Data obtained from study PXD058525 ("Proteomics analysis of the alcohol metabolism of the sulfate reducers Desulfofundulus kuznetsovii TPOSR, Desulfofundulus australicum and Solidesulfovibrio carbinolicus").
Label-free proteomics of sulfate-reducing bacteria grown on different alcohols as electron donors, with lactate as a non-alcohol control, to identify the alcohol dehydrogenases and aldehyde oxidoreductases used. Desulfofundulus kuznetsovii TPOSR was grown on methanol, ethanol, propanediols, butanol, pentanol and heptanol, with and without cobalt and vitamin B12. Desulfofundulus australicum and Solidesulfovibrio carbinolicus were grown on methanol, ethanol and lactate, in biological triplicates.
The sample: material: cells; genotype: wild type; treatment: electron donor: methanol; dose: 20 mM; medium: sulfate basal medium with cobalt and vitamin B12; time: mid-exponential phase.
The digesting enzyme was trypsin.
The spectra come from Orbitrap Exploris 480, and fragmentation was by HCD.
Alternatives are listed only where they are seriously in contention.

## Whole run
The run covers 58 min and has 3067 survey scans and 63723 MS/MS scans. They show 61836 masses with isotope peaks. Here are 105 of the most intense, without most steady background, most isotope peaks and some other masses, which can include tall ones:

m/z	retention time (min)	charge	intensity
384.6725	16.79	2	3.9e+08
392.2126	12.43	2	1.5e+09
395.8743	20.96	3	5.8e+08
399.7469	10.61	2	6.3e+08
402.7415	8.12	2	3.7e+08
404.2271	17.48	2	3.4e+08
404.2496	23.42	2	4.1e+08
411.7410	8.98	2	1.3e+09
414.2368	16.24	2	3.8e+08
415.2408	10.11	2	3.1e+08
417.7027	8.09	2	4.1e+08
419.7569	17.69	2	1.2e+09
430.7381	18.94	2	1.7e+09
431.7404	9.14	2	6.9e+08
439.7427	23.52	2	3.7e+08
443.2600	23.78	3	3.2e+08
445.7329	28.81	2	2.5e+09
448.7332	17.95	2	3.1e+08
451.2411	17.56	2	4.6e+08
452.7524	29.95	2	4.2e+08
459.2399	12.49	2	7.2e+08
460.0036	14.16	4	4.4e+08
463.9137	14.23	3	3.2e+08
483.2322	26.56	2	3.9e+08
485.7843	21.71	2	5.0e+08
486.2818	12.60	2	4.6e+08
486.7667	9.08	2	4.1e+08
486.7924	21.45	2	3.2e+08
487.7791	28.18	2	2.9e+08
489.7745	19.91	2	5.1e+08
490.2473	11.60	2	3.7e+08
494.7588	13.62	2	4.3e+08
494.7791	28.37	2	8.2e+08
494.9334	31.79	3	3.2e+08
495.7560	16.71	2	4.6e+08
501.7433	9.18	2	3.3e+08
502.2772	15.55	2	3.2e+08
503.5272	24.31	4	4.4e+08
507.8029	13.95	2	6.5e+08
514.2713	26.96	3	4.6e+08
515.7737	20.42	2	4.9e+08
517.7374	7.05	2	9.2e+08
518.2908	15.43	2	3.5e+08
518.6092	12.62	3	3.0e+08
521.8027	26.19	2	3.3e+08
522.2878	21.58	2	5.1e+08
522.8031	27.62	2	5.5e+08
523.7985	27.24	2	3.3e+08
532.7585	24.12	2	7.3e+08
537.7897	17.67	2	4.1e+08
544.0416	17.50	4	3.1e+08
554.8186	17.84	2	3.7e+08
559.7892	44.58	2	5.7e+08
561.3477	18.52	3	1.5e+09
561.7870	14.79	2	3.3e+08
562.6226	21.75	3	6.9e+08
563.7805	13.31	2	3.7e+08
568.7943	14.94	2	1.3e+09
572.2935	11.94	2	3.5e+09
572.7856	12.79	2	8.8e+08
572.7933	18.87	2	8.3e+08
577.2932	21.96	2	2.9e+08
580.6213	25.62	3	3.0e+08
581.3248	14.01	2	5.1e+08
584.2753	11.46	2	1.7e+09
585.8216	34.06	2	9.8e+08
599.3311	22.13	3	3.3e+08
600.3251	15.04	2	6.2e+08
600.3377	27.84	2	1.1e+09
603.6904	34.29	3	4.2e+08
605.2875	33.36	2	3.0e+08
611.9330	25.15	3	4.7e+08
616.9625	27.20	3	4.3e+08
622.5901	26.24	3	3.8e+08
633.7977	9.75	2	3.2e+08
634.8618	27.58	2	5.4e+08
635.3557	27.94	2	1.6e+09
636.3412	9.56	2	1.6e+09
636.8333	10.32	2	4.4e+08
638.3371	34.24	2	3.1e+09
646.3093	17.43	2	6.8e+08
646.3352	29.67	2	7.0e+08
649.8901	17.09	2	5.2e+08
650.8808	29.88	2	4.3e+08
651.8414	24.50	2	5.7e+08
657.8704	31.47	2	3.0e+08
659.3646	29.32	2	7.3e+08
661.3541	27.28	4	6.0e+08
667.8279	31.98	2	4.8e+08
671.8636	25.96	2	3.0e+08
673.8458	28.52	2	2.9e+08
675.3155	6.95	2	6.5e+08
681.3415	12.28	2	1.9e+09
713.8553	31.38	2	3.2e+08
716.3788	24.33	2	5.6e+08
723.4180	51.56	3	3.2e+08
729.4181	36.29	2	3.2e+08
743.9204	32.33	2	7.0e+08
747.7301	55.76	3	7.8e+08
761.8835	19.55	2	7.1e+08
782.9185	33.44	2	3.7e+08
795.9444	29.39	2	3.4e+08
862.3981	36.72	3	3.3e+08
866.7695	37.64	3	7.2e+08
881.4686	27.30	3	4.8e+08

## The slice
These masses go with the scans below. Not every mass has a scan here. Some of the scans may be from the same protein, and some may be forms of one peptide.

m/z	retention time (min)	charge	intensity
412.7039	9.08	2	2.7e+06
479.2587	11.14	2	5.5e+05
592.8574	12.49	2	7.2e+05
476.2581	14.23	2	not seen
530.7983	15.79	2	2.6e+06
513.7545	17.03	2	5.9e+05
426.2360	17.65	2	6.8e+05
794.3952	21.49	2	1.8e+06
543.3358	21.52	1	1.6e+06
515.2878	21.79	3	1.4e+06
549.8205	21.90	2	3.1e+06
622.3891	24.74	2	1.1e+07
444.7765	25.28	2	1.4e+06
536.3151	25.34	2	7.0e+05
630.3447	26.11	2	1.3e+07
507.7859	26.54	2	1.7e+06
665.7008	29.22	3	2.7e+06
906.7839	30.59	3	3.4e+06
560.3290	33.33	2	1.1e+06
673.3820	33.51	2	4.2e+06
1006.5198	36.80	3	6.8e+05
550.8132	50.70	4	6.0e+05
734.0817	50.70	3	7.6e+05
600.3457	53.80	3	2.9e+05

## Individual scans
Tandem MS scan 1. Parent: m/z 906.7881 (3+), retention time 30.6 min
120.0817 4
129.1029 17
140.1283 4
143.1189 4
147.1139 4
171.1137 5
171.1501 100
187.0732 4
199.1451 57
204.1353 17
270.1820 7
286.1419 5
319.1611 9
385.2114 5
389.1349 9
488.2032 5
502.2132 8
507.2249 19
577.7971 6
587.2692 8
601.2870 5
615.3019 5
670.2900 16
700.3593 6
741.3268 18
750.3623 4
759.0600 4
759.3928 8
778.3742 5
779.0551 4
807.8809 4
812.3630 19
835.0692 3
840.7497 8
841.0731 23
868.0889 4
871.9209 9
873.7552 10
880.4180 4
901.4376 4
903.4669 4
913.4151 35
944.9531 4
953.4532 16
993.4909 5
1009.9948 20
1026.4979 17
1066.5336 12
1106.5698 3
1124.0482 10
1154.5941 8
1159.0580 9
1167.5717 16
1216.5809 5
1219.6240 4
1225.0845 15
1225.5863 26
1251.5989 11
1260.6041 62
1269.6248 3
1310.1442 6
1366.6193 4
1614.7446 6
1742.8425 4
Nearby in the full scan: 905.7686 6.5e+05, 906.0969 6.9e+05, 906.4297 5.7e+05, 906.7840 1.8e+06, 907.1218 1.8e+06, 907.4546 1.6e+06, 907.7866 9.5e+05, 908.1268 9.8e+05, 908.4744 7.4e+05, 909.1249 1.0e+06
ID: VVADSDILYKDETDKLTAAYGMDGK
Posterior probability: 99%
Fragment annotation: y1-H2O (129.1029), int. VA-CO (143.1189), y1 (147.1139), int. VA (171.1137), a2 (171.1501), int. AD (187.0732), b2 (199.1451), y2 (204.1353), b3 (270.1820), int. VAD (286.1419), y3 (319.1611), b4 (385.2114), int. ADSD (389.1349), y5 (507.2249), y11^2+ (577.7971), b6 (587.2692), y6 (670.2900), b7 (700.3593), y7 (741.3268), y14^2+ (750.3623), y15^2+ (807.8809), y8 (812.3630), y16^2+ (871.9209), y24^3+ (873.7552), b16^2+ (903.4669), y9 (913.4151), y17-NH3^2+ (944.9531), y17^2+ (953.4532), y18^2+ (1009.9948), y10 (1026.4979), y19^2+ (1066.5336), b20^2+ (1106.5698), y20^2+ (1124.0482), y11 (1154.5941), y21-NH3^2+ (1159.0580), y21^2+ (1167.5717), y22-NH3^2+ (1216.5809), b11 (1219.6240), y22^2+ (1225.0845), y22^2+ iso1 (1225.5863), y12-H2O (1251.5989), y23^2+ (1260.6041), y12 (1269.6248), y24^2+ (1310.1442), y15 (1614.7446), y16 (1742.8425)

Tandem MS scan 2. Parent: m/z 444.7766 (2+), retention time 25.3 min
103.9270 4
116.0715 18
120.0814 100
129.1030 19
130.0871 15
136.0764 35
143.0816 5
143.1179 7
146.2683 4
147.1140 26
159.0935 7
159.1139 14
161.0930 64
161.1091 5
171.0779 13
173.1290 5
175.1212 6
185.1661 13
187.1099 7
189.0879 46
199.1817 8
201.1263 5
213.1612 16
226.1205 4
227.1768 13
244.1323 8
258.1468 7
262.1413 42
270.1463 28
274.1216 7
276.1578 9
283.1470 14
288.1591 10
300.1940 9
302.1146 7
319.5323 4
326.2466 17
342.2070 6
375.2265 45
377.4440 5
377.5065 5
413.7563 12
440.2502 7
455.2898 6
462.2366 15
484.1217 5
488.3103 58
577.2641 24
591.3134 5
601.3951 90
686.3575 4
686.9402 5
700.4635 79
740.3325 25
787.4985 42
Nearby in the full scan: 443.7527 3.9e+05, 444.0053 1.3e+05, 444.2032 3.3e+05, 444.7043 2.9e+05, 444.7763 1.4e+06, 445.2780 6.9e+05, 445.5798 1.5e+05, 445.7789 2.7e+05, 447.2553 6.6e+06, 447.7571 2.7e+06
ID: TSVLLLDK
Posterior probability: 99%
Fragment annotation: y1-H2O (129.1030), y1-NH3 (130.0871), y1 (147.1140), int. SV-CO (159.1139), a2 (161.0930), b2-H2O (171.0779), int. VL-CO (185.1661), int. SV (187.1099), b2 (189.0879), int. LL-CO (199.1817), int. VL (213.1612), int. LL (227.1768), y2-H2O (244.1323), y2 (262.1413), b3-H2O (270.1463), b3 (288.1591), int. SVL (300.1940), int. VLL (326.2466), int. LLD (342.2070), y3 (375.2265), int. LLLD (455.2898), y4 (488.3103), y5 (601.3951), y6 (700.4635), y7 (787.4985)

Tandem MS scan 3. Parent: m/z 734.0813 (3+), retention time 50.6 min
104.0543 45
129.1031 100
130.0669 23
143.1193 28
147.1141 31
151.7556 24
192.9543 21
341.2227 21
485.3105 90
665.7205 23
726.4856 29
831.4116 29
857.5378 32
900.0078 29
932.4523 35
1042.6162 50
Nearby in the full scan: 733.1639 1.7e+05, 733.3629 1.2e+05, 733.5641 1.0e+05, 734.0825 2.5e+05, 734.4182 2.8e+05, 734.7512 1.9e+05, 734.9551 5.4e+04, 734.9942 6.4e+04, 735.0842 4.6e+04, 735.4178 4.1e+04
ID: AAMKGWWTLLNAMIKPLQK
Posterior probability: 90%
Fragment annotation: M immonium (104.0543), y1-H2O (129.1031), y1 (147.1141), int. LLN (341.2227), y4 (485.3105), y6 (726.4856), b7 (831.4116), y7 (857.5378), y15^2+ (900.0078), b8 (932.4523), y9 (1042.6162)

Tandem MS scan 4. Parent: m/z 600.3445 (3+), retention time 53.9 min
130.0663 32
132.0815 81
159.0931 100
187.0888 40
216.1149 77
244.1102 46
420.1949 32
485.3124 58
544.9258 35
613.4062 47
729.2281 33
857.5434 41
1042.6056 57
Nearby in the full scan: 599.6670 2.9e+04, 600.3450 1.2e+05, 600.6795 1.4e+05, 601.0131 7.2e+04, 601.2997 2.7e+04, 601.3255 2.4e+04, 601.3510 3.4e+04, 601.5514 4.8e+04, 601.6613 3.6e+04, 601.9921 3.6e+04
Relative to scan 3, this peptide measures about 401.21 Da lighter. The peaks in common include scan 3's y4, y7 and y9.
ID: GWWTLLNAMIKPLQK
Posterior probability: 90%
Fragment annotation: W immonium (159.0931), a2 (216.1149), b2 (244.1102), y4 (485.3124), y5 (613.4062), y7 (857.5434), y9 (1042.6056)

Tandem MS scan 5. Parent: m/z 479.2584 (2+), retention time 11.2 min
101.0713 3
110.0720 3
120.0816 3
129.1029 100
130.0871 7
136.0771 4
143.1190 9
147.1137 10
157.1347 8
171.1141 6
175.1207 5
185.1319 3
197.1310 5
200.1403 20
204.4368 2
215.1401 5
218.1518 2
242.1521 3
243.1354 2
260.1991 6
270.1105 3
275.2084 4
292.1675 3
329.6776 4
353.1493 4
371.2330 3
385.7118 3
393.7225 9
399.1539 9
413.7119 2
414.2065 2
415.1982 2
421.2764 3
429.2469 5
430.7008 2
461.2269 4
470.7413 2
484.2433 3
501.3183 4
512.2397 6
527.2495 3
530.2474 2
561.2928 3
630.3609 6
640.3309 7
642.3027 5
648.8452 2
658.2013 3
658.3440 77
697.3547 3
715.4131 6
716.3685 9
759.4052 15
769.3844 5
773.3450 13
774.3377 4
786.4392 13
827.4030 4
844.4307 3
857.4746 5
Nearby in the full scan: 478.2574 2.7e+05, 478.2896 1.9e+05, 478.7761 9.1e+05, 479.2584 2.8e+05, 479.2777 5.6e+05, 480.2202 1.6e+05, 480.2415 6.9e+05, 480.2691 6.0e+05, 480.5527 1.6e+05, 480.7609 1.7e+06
ID: unidentified

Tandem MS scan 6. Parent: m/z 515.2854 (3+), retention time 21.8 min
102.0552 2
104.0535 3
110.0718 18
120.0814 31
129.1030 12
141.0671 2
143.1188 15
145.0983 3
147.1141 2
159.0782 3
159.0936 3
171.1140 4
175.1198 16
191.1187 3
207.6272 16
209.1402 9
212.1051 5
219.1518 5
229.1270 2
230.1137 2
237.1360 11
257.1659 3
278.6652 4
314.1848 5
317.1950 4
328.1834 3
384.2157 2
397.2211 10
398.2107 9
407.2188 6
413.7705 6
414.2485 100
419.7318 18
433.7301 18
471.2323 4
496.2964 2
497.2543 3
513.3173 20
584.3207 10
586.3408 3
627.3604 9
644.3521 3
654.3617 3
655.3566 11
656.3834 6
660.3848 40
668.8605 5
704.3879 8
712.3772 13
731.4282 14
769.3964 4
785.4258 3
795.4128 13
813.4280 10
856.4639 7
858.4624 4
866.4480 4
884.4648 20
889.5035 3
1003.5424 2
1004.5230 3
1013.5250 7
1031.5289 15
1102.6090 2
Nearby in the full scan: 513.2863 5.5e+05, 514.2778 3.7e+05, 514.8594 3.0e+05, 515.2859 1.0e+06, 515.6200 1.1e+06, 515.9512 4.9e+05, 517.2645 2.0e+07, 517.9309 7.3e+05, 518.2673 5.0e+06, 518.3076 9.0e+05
ID: AGRGELAGTAFVPAAR
Posterior probability: 99%
Fragment annotation: E immonium (102.0552), F immonium (120.0814), int. GT-H2O (141.0671), int. GT (159.0782), y1 (175.1198), y4^2+ (207.6272), int. AGT-H2O (212.1051), y2-NH3 (229.1270), int. AGT (230.1137), y5^2+ (257.1659), y3 (317.1950), b7^2+ (328.1834), y4-NH3 (397.2211), b9-H2O^2+ (398.2107), b9^2+ (407.2188), y4 (414.2485), b10-H2O^2+ (433.7301), b5 (471.2323), y5-NH3 (496.2964), y5 (513.3173), b6 (584.3207), a7 (627.3604), b7 (655.3566), y6 (660.3848), b8 (712.3772), y7 (731.4282), a9 (785.4258), b9-H2O (795.4128), b9 (813.4280), a10 (856.4639), b10-H2O (866.4480), b10 (884.4648), y9 (889.5035), a11 (1003.5424), b11-H2O (1013.5250), b11 (1031.5289)

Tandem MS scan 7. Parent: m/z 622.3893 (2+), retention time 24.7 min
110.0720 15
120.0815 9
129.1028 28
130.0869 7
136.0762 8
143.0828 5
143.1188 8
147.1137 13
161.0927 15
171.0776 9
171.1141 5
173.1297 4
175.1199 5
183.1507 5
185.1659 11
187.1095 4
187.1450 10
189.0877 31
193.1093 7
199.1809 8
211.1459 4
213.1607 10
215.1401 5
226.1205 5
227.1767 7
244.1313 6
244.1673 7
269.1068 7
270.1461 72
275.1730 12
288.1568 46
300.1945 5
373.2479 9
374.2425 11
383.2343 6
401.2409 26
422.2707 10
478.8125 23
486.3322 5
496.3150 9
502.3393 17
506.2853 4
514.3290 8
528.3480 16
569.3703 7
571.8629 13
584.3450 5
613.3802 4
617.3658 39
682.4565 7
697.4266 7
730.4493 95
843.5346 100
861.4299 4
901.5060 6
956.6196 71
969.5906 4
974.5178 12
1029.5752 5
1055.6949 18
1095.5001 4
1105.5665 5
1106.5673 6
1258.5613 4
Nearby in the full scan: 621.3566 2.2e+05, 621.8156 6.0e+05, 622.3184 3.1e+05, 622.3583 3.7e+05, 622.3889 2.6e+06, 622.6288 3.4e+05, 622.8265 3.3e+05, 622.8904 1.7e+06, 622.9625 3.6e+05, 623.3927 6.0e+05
Relative to scan 2, this peptide measures about 355.23 Da heavier. Shared peaks include that scan's b2, b3 and y1. Moved by the same mass: that scan's y2 to 617.3658 (y6 here), y3 to 730.4493 (y7 here), y4 to 843.5346 (y8 here), y5 to 956.6196 (y9 here), y6 to 1055.6949 (y10 here).
ID: TSVLLLDKVGAK
Posterior probability: 99%
Fragment annotation: y1-H2O (129.1028), y1-NH3 (130.0869), y1 (147.1137), a2 (161.0927), b2-H2O (171.0776), int. VL-CO (185.1659), int. SV (187.1095), b2 (189.0877), int. LL-CO (199.1809), int. VL (213.1607), int. LL (227.1767), int. DK (244.1313), b3-H2O (270.1461), y3 (275.1730), b3 (288.1568), int. SVL (300.1945), a4 (373.2479), y4 (374.2425), b4-H2O (383.2343), b4 (401.2409), y8^2+ (422.2707), y9^2+ (478.8125), a5 (486.3322), b5-H2O (496.3150), y5 (502.3393), b5 (514.3290), y10^2+ (528.3480), y11^2+ (571.8629), precursor-H2O^2+ (613.3802), y6 (617.3658), y7 (730.4493), y8 (843.5346), y9 (956.6196), y10 (1055.6949)

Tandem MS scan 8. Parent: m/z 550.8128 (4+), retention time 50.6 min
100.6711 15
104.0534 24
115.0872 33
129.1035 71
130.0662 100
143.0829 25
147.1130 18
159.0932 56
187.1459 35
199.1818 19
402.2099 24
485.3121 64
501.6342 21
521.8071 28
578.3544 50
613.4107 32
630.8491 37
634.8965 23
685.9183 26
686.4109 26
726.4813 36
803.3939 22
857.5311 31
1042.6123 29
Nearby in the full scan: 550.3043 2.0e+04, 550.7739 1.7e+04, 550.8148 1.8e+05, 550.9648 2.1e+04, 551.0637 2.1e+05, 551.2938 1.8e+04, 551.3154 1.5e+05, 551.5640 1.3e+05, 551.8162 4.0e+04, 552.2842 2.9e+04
Same neutral mass as scan 3, at another charge and at about the same time. The peaks in common include that scan's y1, y4, y6, y7 and y9.
ID: AAMKGWWTLLNAMIKPLQK
Posterior probability: 99%
Fragment annotation: M immonium (104.0534), a2 (115.0872), y1-H2O (129.1035), b2 (143.0829), y1 (147.1130), W immonium (159.0932), b4 (402.2099), y4 (485.3121), y9^2+ (521.8071), y10^2+ (578.3544), y5 (613.4107), y11^2+ (634.8965), y6 (726.4813), y7 (857.5311), y9 (1042.6123)

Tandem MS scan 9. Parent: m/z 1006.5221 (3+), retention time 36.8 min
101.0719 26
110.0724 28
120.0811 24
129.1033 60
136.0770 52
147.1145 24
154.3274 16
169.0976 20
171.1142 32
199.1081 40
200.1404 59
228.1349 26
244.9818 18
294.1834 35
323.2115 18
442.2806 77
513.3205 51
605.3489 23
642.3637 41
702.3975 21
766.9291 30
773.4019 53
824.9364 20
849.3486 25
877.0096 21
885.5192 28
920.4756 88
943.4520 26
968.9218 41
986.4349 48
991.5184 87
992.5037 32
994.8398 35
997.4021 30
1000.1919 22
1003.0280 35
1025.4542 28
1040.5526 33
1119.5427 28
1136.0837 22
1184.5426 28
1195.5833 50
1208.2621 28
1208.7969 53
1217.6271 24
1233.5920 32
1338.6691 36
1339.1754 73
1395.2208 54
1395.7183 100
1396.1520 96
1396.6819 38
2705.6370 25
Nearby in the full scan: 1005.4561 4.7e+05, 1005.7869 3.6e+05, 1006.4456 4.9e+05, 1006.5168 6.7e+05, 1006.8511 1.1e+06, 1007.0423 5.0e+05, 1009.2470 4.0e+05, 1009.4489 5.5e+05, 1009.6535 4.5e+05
ID: QVLSSITRPMILSNDQNQAFMEAPLGR isolated at M+1
Posterior probability: 60%
Competing matches: QVLSSITRPMILSN[+0.9840]DQNQAFMEAPLGR [20%]; something else [20%]
Fragment annotation for the leading candidate: a1 (101.0719), F immonium (120.0811), a2 (200.1404), b2 (228.1349), b3-H2O (323.2115), y4 (442.2806), y5 (513.3205), b11-NH3^2+ (605.3489), y6 (642.3637), y7 (773.4019), b8 (885.5192), y8 (920.4756), y17-H2O^2+ (943.4520), y9 (991.5184), precursor-H2O^3+ (1000.1919), b19-NH3^2+ (1040.5526), y10 (1119.5427), y20-NH3^2+ (1136.0837), y11 (1233.5920), y24^2+ (1338.6691), y24^2+ iso1 (1339.1754), y25^2+ (1395.2208), y25^2+ iso1 (1395.7183)

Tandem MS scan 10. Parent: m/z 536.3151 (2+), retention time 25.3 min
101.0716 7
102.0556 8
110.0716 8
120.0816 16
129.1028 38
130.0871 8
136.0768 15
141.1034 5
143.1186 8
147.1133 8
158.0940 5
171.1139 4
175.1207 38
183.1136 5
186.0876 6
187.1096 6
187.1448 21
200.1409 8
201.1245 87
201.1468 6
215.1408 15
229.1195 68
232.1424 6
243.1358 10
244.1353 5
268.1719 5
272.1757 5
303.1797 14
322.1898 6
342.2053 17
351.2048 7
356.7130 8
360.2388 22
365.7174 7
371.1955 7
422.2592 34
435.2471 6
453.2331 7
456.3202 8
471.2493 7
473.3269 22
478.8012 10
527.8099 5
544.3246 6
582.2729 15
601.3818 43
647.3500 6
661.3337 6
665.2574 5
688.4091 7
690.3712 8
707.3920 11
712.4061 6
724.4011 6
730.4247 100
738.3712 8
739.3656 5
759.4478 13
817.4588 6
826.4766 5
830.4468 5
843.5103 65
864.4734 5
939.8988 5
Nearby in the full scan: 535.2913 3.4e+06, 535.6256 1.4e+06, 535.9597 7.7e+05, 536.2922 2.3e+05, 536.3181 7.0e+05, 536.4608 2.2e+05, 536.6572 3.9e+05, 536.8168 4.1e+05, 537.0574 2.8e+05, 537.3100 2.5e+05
ID: DLLEQIGKR
Posterior probability: 99%
Fragment annotation: Q immonium (101.0716), E immonium (102.0556), int. IG-CO (143.1186), y1-NH3 (158.0940), int. IG (171.1139), y1 (175.1207), a2 (201.1245), int. LE-CO (215.1408), b2 (229.1195), int. LE (243.1358), b3 (342.2053), y6-H2O^2+ (356.7130), y3 (360.2388), y6^2+ (365.7174), int. LEQ (371.1955), y7^2+ (422.2592), b4-H2O (453.2331), b4 (471.2493), y4 (473.3269), y8^2+ (478.8012), y5 (601.3818), y6 (730.4247), y7-NH3 (826.4766), y7 (843.5103)

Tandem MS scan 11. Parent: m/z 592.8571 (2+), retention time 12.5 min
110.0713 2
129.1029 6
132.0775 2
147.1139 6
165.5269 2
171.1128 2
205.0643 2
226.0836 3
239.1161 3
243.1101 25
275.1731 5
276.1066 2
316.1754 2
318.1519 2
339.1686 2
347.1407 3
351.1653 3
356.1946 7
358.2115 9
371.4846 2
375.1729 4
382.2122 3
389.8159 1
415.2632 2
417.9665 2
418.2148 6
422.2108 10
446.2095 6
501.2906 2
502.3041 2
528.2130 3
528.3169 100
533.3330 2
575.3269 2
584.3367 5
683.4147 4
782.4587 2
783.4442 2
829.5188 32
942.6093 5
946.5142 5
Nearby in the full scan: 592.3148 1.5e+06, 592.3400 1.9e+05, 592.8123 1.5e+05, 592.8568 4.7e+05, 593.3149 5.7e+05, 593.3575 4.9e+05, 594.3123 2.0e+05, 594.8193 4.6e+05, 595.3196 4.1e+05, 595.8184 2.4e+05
ID: NQIPAKVTSVK
Posterior probability: 90%
Fragment annotation: y1-H2O (129.1029), y1 (147.1139), b2-NH3 (226.0836), b2 (243.1101), b3-NH3 (339.1686), b3 (356.1946), y8^2+ (415.2632), y5 (533.3330), y8 (829.5188), y9 (942.6093)

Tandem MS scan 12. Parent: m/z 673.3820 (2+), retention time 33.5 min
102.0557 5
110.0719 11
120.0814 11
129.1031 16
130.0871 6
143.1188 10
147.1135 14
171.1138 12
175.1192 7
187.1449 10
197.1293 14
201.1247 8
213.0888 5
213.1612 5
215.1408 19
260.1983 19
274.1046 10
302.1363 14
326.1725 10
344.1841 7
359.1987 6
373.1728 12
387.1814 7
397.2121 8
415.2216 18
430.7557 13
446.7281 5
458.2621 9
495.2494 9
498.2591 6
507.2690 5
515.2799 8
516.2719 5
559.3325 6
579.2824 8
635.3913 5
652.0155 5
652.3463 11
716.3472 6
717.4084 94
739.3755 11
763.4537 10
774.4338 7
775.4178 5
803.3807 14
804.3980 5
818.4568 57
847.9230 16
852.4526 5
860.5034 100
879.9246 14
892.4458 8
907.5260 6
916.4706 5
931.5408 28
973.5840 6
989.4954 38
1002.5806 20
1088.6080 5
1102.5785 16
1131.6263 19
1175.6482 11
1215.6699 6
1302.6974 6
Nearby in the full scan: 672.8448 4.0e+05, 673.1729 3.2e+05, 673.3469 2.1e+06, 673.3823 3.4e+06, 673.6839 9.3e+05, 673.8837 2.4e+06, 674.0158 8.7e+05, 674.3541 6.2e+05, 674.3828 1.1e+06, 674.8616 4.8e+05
ID: LTEALTPLFAGGR
Posterior probability: 99%
Fragment annotation: E immonium (102.0557), F immonium (120.0814), y1 (175.1192), a2 (187.1449), b2-H2O (197.1293), b2 (215.1408), int. TEA (302.1363), b3-H2O (326.1725), b3 (344.1841), b4-H2O (397.2121), b4 (415.2216), y5 (507.2690), y7 (717.4084), y8 (818.4568), y9 (931.5408), y10 (1002.5806), y11 (1131.6263)
Likely co-fragmented peptide: FSIRPAMADLLSHGM[+15.9949]DLK, charge 3, m/z 673.35; its peaks: y1 (147.1135), y2 (260.1983), y5 (579.2824), y6 (716.3472), y7 (803.3807), b9 (989.4954), b10 (1102.5785), b11 (1215.6699), b12 (1302.6974)

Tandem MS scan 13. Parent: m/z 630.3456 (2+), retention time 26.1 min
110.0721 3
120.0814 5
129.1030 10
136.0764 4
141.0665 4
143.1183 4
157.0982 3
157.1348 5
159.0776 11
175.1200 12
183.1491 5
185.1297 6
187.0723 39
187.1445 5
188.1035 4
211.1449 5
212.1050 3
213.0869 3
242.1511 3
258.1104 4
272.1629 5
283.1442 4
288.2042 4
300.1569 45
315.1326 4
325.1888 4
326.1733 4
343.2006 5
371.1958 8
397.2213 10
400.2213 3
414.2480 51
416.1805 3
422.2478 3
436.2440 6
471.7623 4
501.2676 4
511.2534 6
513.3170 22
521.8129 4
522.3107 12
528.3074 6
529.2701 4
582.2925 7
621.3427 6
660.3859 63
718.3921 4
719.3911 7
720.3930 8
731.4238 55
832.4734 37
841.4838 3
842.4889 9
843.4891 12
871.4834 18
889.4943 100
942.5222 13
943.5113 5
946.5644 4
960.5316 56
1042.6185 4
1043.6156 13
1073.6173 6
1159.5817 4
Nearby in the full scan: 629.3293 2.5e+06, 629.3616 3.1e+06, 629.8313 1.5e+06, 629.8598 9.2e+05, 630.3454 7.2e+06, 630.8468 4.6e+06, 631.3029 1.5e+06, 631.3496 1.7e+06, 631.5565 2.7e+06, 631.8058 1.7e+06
Relative to scan 6, the neutral mass is about 284.16 Da lighter. Recurring here: scan 6's y1, y4, y5, y6, y7 and y9. Shifted by that mass: that scan's b5 to 187.0723 (b2 here), b6 to 300.1569 (b3 here), b7 to 371.1958 (b4 here), b9 to 529.2701 (b6 here).
ID: GELAGTAFVPAAR
Posterior probability: 99%
Fragment annotation: F immonium (120.0814), int. LA-CO (157.1348), a2 (159.0776), y1 (175.1200), int. LA (185.1297), b2 (187.0723), int. LAG (242.1511), a3 (272.1629), b3 (300.1569), a4 (343.2006), b4 (371.1958), y4-NH3 (397.2213), y4 (414.2480), y9-H2O^2+ (436.2440), y10-H2O^2+ (471.7623), a6 (501.2676), b6-H2O (511.2534), y5 (513.3170), y11-H2O^2+ (528.3074), b6 (529.2701), b7-H2O (582.2925), precursor-H2O^2+ (621.3427), y6 (660.3859), y7 (731.4238), y8 (832.4734), y9-H2O (871.4834), y9 (889.4943), y10-H2O (942.5222), y10-NH3 (943.5113), y10 (960.5316), y11 (1073.6173)

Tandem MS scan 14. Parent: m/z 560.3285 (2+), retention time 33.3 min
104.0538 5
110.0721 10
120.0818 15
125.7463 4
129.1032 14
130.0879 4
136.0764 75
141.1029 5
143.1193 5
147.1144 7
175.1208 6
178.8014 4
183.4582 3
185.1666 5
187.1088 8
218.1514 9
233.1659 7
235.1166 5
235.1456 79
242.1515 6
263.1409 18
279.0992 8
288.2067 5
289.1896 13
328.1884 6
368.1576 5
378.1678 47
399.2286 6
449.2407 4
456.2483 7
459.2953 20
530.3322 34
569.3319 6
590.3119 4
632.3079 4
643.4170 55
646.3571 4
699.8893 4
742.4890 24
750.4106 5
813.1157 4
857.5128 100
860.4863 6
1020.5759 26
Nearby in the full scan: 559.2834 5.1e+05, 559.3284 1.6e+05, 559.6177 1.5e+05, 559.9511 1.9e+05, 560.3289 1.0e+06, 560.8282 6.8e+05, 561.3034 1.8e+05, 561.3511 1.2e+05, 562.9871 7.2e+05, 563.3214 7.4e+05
ID: VYDVLAGLAAK
Posterior probability: 99%
Fragment annotation: y1-H2O (129.1032), y1-NH3 (130.0879), Y immonium (136.0764), y1 (147.1144), y2 (218.1514), a2 (235.1456), int. LAG (242.1515), b2 (263.1409), int. YD (279.0992), y3 (289.1896), int. DVL (328.1884), b3 (378.1678), int. DVLA (399.2286), y5 (459.2953), y6 (530.3322), y7 (643.4170), y8 (742.4890), y9 (857.5128), y10 (1020.5759)

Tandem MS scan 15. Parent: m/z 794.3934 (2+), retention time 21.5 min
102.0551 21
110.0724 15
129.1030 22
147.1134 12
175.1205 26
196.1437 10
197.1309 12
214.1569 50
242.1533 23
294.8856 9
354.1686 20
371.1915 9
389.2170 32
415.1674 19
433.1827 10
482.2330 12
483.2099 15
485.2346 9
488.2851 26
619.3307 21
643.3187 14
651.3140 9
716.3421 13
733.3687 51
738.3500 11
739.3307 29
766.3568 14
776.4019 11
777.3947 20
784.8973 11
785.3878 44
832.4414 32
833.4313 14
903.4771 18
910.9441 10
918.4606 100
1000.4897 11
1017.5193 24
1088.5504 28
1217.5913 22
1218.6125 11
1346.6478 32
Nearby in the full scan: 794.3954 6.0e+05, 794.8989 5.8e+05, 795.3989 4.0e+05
ID: QIEEANAVNMVNQK
Posterior probability: 90%
Fragment annotation: E immonium (102.0551), y1-H2O (129.1030), y1 (147.1134), a2 (214.1569), b2 (242.1533), b3-NH3 (354.1686), b3 (371.1915), y3 (389.2170), b4-H2O (482.2330), b4-NH3 (483.2099), y4 (488.2851), y5 (619.3307), y6-NH3 (716.3421), y6 (733.3687), b7-H2O (738.3500), b7-NH3 (739.3307), precursor-H2O^2+ (785.3878), y7 (832.4414), y8 (903.4771), y9-NH3 (1000.4897), y9 (1017.5193), y10 (1088.5504), y11 (1217.5913), y12 (1346.6478)

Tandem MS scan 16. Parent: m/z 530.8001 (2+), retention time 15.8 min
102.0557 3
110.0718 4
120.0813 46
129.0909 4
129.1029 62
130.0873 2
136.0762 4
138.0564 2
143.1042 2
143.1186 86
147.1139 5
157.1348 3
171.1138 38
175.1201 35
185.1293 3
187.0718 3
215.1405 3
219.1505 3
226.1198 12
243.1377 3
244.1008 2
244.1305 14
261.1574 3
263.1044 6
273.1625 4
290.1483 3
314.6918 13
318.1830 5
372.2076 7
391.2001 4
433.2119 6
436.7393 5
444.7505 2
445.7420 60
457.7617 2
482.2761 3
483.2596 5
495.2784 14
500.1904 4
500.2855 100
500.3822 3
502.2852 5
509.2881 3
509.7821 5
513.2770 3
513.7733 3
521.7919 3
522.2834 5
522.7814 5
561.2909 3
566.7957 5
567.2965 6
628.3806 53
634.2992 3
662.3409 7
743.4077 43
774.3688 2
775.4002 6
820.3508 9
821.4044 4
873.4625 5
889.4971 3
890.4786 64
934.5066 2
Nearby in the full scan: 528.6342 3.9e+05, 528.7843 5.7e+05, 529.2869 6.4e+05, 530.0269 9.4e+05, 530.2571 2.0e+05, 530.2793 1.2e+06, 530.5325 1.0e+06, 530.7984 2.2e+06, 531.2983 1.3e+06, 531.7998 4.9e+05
ID: AVFDKPIDR
Posterior probability: 90%
Fragment annotation: F immonium (120.0813), a2 (143.1186), b2 (171.1138), y1 (175.1201), int. DK (244.1305), int. FD (263.1044), y2 (290.1483), y5^2+ (314.6918), b3 (318.1830), y6^2+ (372.2076), int. FDK (391.2001), b4 (433.2119), y7-H2O^2+ (436.7393), y7^2+ (445.7420), y4-H2O (482.2761), y4-NH3 (483.2596), y8^2+ (495.2784), y4 (500.2855), precursor-H2O^2+ (521.7919), precursor-NH3^2+ (522.2834), precursor-NH3^2+ iso1 (522.7814), y5 (628.3806), y6 (743.4077), y7 (890.4786)

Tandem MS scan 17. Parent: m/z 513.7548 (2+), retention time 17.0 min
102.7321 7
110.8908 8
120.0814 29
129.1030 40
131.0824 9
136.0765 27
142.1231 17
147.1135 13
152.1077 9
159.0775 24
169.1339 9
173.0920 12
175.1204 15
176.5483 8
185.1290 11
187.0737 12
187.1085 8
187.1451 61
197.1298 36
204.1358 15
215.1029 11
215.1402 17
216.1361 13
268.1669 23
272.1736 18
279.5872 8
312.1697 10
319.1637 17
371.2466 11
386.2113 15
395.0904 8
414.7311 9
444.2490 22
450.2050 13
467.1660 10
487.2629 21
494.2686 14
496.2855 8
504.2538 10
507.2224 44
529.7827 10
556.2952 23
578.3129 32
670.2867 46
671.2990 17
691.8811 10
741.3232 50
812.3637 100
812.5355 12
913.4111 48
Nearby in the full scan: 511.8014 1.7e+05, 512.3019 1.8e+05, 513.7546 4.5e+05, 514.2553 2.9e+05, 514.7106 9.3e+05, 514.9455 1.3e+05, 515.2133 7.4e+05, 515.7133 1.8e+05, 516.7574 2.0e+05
Against scan 1, this peptide measures about 1691.85 Da lighter. Recurring here: that scan's y1, y2, y3, y5, y6, y7, y8 and y9.
ID: LTAAYGMDGK
Posterior probability: 99%
Fragment annotation: y1-H2O (129.1030), Y immonium (136.0765), y1 (147.1135), int. TA (173.0920), y2-NH3 (187.1085), a2 (187.1451), b2-H2O (197.1298), y2 (204.1358), b2 (215.1402), b3-H2O (268.1669), y3 (319.1637), y4 (450.2050), y5 (507.2224), y6 (670.2867), y7 (741.3232), y8 (812.3637), y9 (913.4111)

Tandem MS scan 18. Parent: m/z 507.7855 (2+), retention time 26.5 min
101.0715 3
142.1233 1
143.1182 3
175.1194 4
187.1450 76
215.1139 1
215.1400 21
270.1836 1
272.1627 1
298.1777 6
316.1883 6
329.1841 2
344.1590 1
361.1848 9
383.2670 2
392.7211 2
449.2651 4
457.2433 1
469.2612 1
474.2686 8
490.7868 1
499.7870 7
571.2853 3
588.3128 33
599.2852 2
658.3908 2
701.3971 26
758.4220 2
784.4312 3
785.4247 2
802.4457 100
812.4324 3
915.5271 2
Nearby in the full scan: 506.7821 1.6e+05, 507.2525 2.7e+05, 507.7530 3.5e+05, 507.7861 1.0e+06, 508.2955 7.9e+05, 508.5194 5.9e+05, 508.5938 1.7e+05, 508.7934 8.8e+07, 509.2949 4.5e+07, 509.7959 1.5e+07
ID: no confident match

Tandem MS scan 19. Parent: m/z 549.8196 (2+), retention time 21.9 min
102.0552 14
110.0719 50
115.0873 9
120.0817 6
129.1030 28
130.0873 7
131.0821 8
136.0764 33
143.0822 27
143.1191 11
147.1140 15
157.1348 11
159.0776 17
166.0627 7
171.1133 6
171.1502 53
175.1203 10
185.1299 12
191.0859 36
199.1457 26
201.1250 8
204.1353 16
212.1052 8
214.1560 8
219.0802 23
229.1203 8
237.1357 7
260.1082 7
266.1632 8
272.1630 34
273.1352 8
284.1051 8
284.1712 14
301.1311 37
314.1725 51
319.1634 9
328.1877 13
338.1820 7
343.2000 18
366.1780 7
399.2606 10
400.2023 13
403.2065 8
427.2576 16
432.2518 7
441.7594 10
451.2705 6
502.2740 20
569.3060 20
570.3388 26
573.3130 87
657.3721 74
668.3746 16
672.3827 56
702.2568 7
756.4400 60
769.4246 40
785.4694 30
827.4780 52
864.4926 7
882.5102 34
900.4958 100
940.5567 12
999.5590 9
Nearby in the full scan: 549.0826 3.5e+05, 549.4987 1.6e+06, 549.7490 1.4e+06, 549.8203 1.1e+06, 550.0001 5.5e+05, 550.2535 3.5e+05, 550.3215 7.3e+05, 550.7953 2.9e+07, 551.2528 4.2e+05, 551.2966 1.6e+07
ID: VVDLVAVNNR
Posterior probability: 99%
Fragment annotation: a2 (171.1502), y1 (175.1203), b2 (199.1457), b3 (314.1725), int. VDL (328.1877), a4 (399.2606), y3 (403.2065), b4 (427.2576), y4 (502.2740), y5 (573.3130), y6 (672.3827), y7 (785.4694), y8 (900.4958), y9 (999.5590)
Likely co-fragmented peptide: SMLTVHIDGK, charge 2, m/z 550.80; its peaks: y1 (147.1140), y2 (204.1353), b2 (219.0802), y3 (319.1634), y5 (569.3060), y6 (668.3746), y7 (769.4246), y8 (882.5102)

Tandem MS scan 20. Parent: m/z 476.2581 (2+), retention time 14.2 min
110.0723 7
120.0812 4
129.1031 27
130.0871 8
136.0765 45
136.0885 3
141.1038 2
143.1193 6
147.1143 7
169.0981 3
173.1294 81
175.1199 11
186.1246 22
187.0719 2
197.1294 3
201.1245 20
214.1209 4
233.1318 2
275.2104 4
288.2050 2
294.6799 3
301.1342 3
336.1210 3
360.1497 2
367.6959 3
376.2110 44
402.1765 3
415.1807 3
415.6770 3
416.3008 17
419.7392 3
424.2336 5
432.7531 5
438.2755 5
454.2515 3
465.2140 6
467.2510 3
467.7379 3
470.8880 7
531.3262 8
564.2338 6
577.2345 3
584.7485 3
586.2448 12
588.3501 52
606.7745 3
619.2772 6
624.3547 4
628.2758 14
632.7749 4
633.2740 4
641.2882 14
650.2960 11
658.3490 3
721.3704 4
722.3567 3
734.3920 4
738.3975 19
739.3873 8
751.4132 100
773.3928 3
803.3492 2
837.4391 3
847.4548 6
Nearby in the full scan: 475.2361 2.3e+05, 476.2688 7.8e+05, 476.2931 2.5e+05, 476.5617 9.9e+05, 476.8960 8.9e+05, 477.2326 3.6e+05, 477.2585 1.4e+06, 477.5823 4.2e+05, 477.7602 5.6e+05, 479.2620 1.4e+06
ID: NVNWYKK
Posterior probability: 85%
Competing matches: something else [15%]
Fragment annotation: y1-H2O (129.1031), y1-NH3 (130.0871), Y immonium (136.0765), y1 (147.1143), a2 (186.1246), b2 (214.1209), y2 (275.2104), y3 (438.2755), precursor-H2O^2+ (467.2510), y4 (624.3547), y5-NH3 (721.3704), y5 (738.3975)

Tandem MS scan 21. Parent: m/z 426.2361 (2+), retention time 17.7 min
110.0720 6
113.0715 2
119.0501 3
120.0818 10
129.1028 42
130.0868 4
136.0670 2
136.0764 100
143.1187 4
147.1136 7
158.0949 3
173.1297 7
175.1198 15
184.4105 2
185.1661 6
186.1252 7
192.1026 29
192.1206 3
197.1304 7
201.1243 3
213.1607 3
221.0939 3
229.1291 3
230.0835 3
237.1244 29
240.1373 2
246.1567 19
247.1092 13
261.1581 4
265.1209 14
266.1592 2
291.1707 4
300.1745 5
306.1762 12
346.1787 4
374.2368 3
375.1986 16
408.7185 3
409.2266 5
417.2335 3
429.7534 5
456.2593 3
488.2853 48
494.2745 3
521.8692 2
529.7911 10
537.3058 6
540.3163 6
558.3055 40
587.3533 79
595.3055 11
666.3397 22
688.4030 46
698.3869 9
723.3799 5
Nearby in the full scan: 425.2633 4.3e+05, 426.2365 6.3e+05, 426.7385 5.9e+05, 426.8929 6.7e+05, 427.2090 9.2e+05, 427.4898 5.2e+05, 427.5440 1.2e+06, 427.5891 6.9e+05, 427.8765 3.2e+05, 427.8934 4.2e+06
ID: YTVLEAR
Posterior probability: 99%
Fragment annotation: Y immonium (136.0764), y1-NH3 (158.0949), int. TV-CO (173.1297), y1 (175.1198), int. VL-CO (185.1661), int. TV (201.1243), int. VL (213.1607), y2-NH3 (229.1291), a2 (237.1244), y2 (246.1567), b2-H2O (247.1092), b2 (265.1209), b3-H2O (346.1787), y3 (375.1986), precursor-H2O^2+ (417.2335), y4 (488.2853), y5 (587.3533), y6 (688.4030)

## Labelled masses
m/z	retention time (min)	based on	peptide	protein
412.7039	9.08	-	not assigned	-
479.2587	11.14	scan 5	not assigned	-
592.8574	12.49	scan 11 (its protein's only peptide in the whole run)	NQIPAKVTSVK	Molybdenum-binding protein (A0A4P6HKM8) (rests on one peptide)
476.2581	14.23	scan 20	NVNWYKK	Serine protease (A0A4P6HKY3)
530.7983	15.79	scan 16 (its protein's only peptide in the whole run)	AVFDKPIDR	Response regulatory domain-containing protein (A0A4P6HSM7) (rests on one peptide)
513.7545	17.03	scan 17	LTAAYGMDGK	Uncharacterized protein (A0A4P6HMC4)
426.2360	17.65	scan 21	YTVLEAR	Serine protease (A0A4P6HKY3)
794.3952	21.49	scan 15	QIEEANAVNMVNQK	Uncharacterized protein (A0A4P6HMC4)
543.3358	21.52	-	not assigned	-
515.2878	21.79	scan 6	AGRGELAGTAFVPAAR	Ribose 5-phosphate isomerase A (A0A4P6HPP7)
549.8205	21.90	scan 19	VVDLVAVNNR	Serine protease (A0A4P6HKY3)
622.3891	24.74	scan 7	TSVLLLDKVGAK	Uncharacterized protein (A0A4P6HMC4)
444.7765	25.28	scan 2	TSVLLLDK	Uncharacterized protein (A0A4P6HMC4)
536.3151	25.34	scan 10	DLLEQIGKR	Serine protease (A0A4P6HKY3)
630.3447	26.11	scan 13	GELAGTAFVPAAR	Ribose 5-phosphate isomerase A (A0A4P6HPP7)
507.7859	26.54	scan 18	not assigned	-
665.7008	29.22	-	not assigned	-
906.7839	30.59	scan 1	VVADSDILYKDETDKLTAAYGMDGK	Uncharacterized protein (A0A4P6HMC4)
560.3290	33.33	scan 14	VYDVLAGLAAK	Transcriptional regulator (A0A4P6HMG1)
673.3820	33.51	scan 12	LTEALTPLFAGGR	Transcriptional regulator (A0A4P6HMG1)
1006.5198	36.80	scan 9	QVLSSITRPMILSNDQNQAFMEAPLGR isolated at M+1 (uncertain)	Transcriptional regulator (A0A4P6HMG1), if the peptide is right
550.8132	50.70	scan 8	AAMKGWWTLLNAMIKPLQK	Uncharacterized protein (A0A4P6HMC4)
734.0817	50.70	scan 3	AAMKGWWTLLNAMIKPLQK	Uncharacterized protein (A0A4P6HMC4)
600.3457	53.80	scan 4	GWWTLLNAMIKPLQK	Uncharacterized protein (A0A4P6HMC4)

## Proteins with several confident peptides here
- Scans 1, 2, 3, 4, 7, 8, 15 and 17: 7 peptides of Uncharacterized protein (C3Y92_13510, A0A4P6HMC4, Solidesulfovibrio carbinolicus). These scans cover residues 85-96, 117-160 and 163-176 of its 237 residues.
- Scans 6 and 13: 2 peptides of Ribose 5-phosphate isomerase A (C3Y92_19345, A0A4P6HPP7, Solidesulfovibrio carbinolicus). These scans cover residues 47-62 of its 235 residues.
- Scans 10, 19, 20 and 21: 4 peptides of Serine protease (C3Y92_00045, A0A4P6HKY3, Solidesulfovibrio carbinolicus). These scans cover residues 30-36, 164-170 and 188-206 of its 441 residues.
- Scans 12 and 14: 2 peptides of Transcriptional regulator (C3Y92_14765, A0A4P6HMG1, Solidesulfovibrio carbinolicus). These scans cover residues 45-55 and 102-114 of its 268 residues. Scan 9 may belong here too.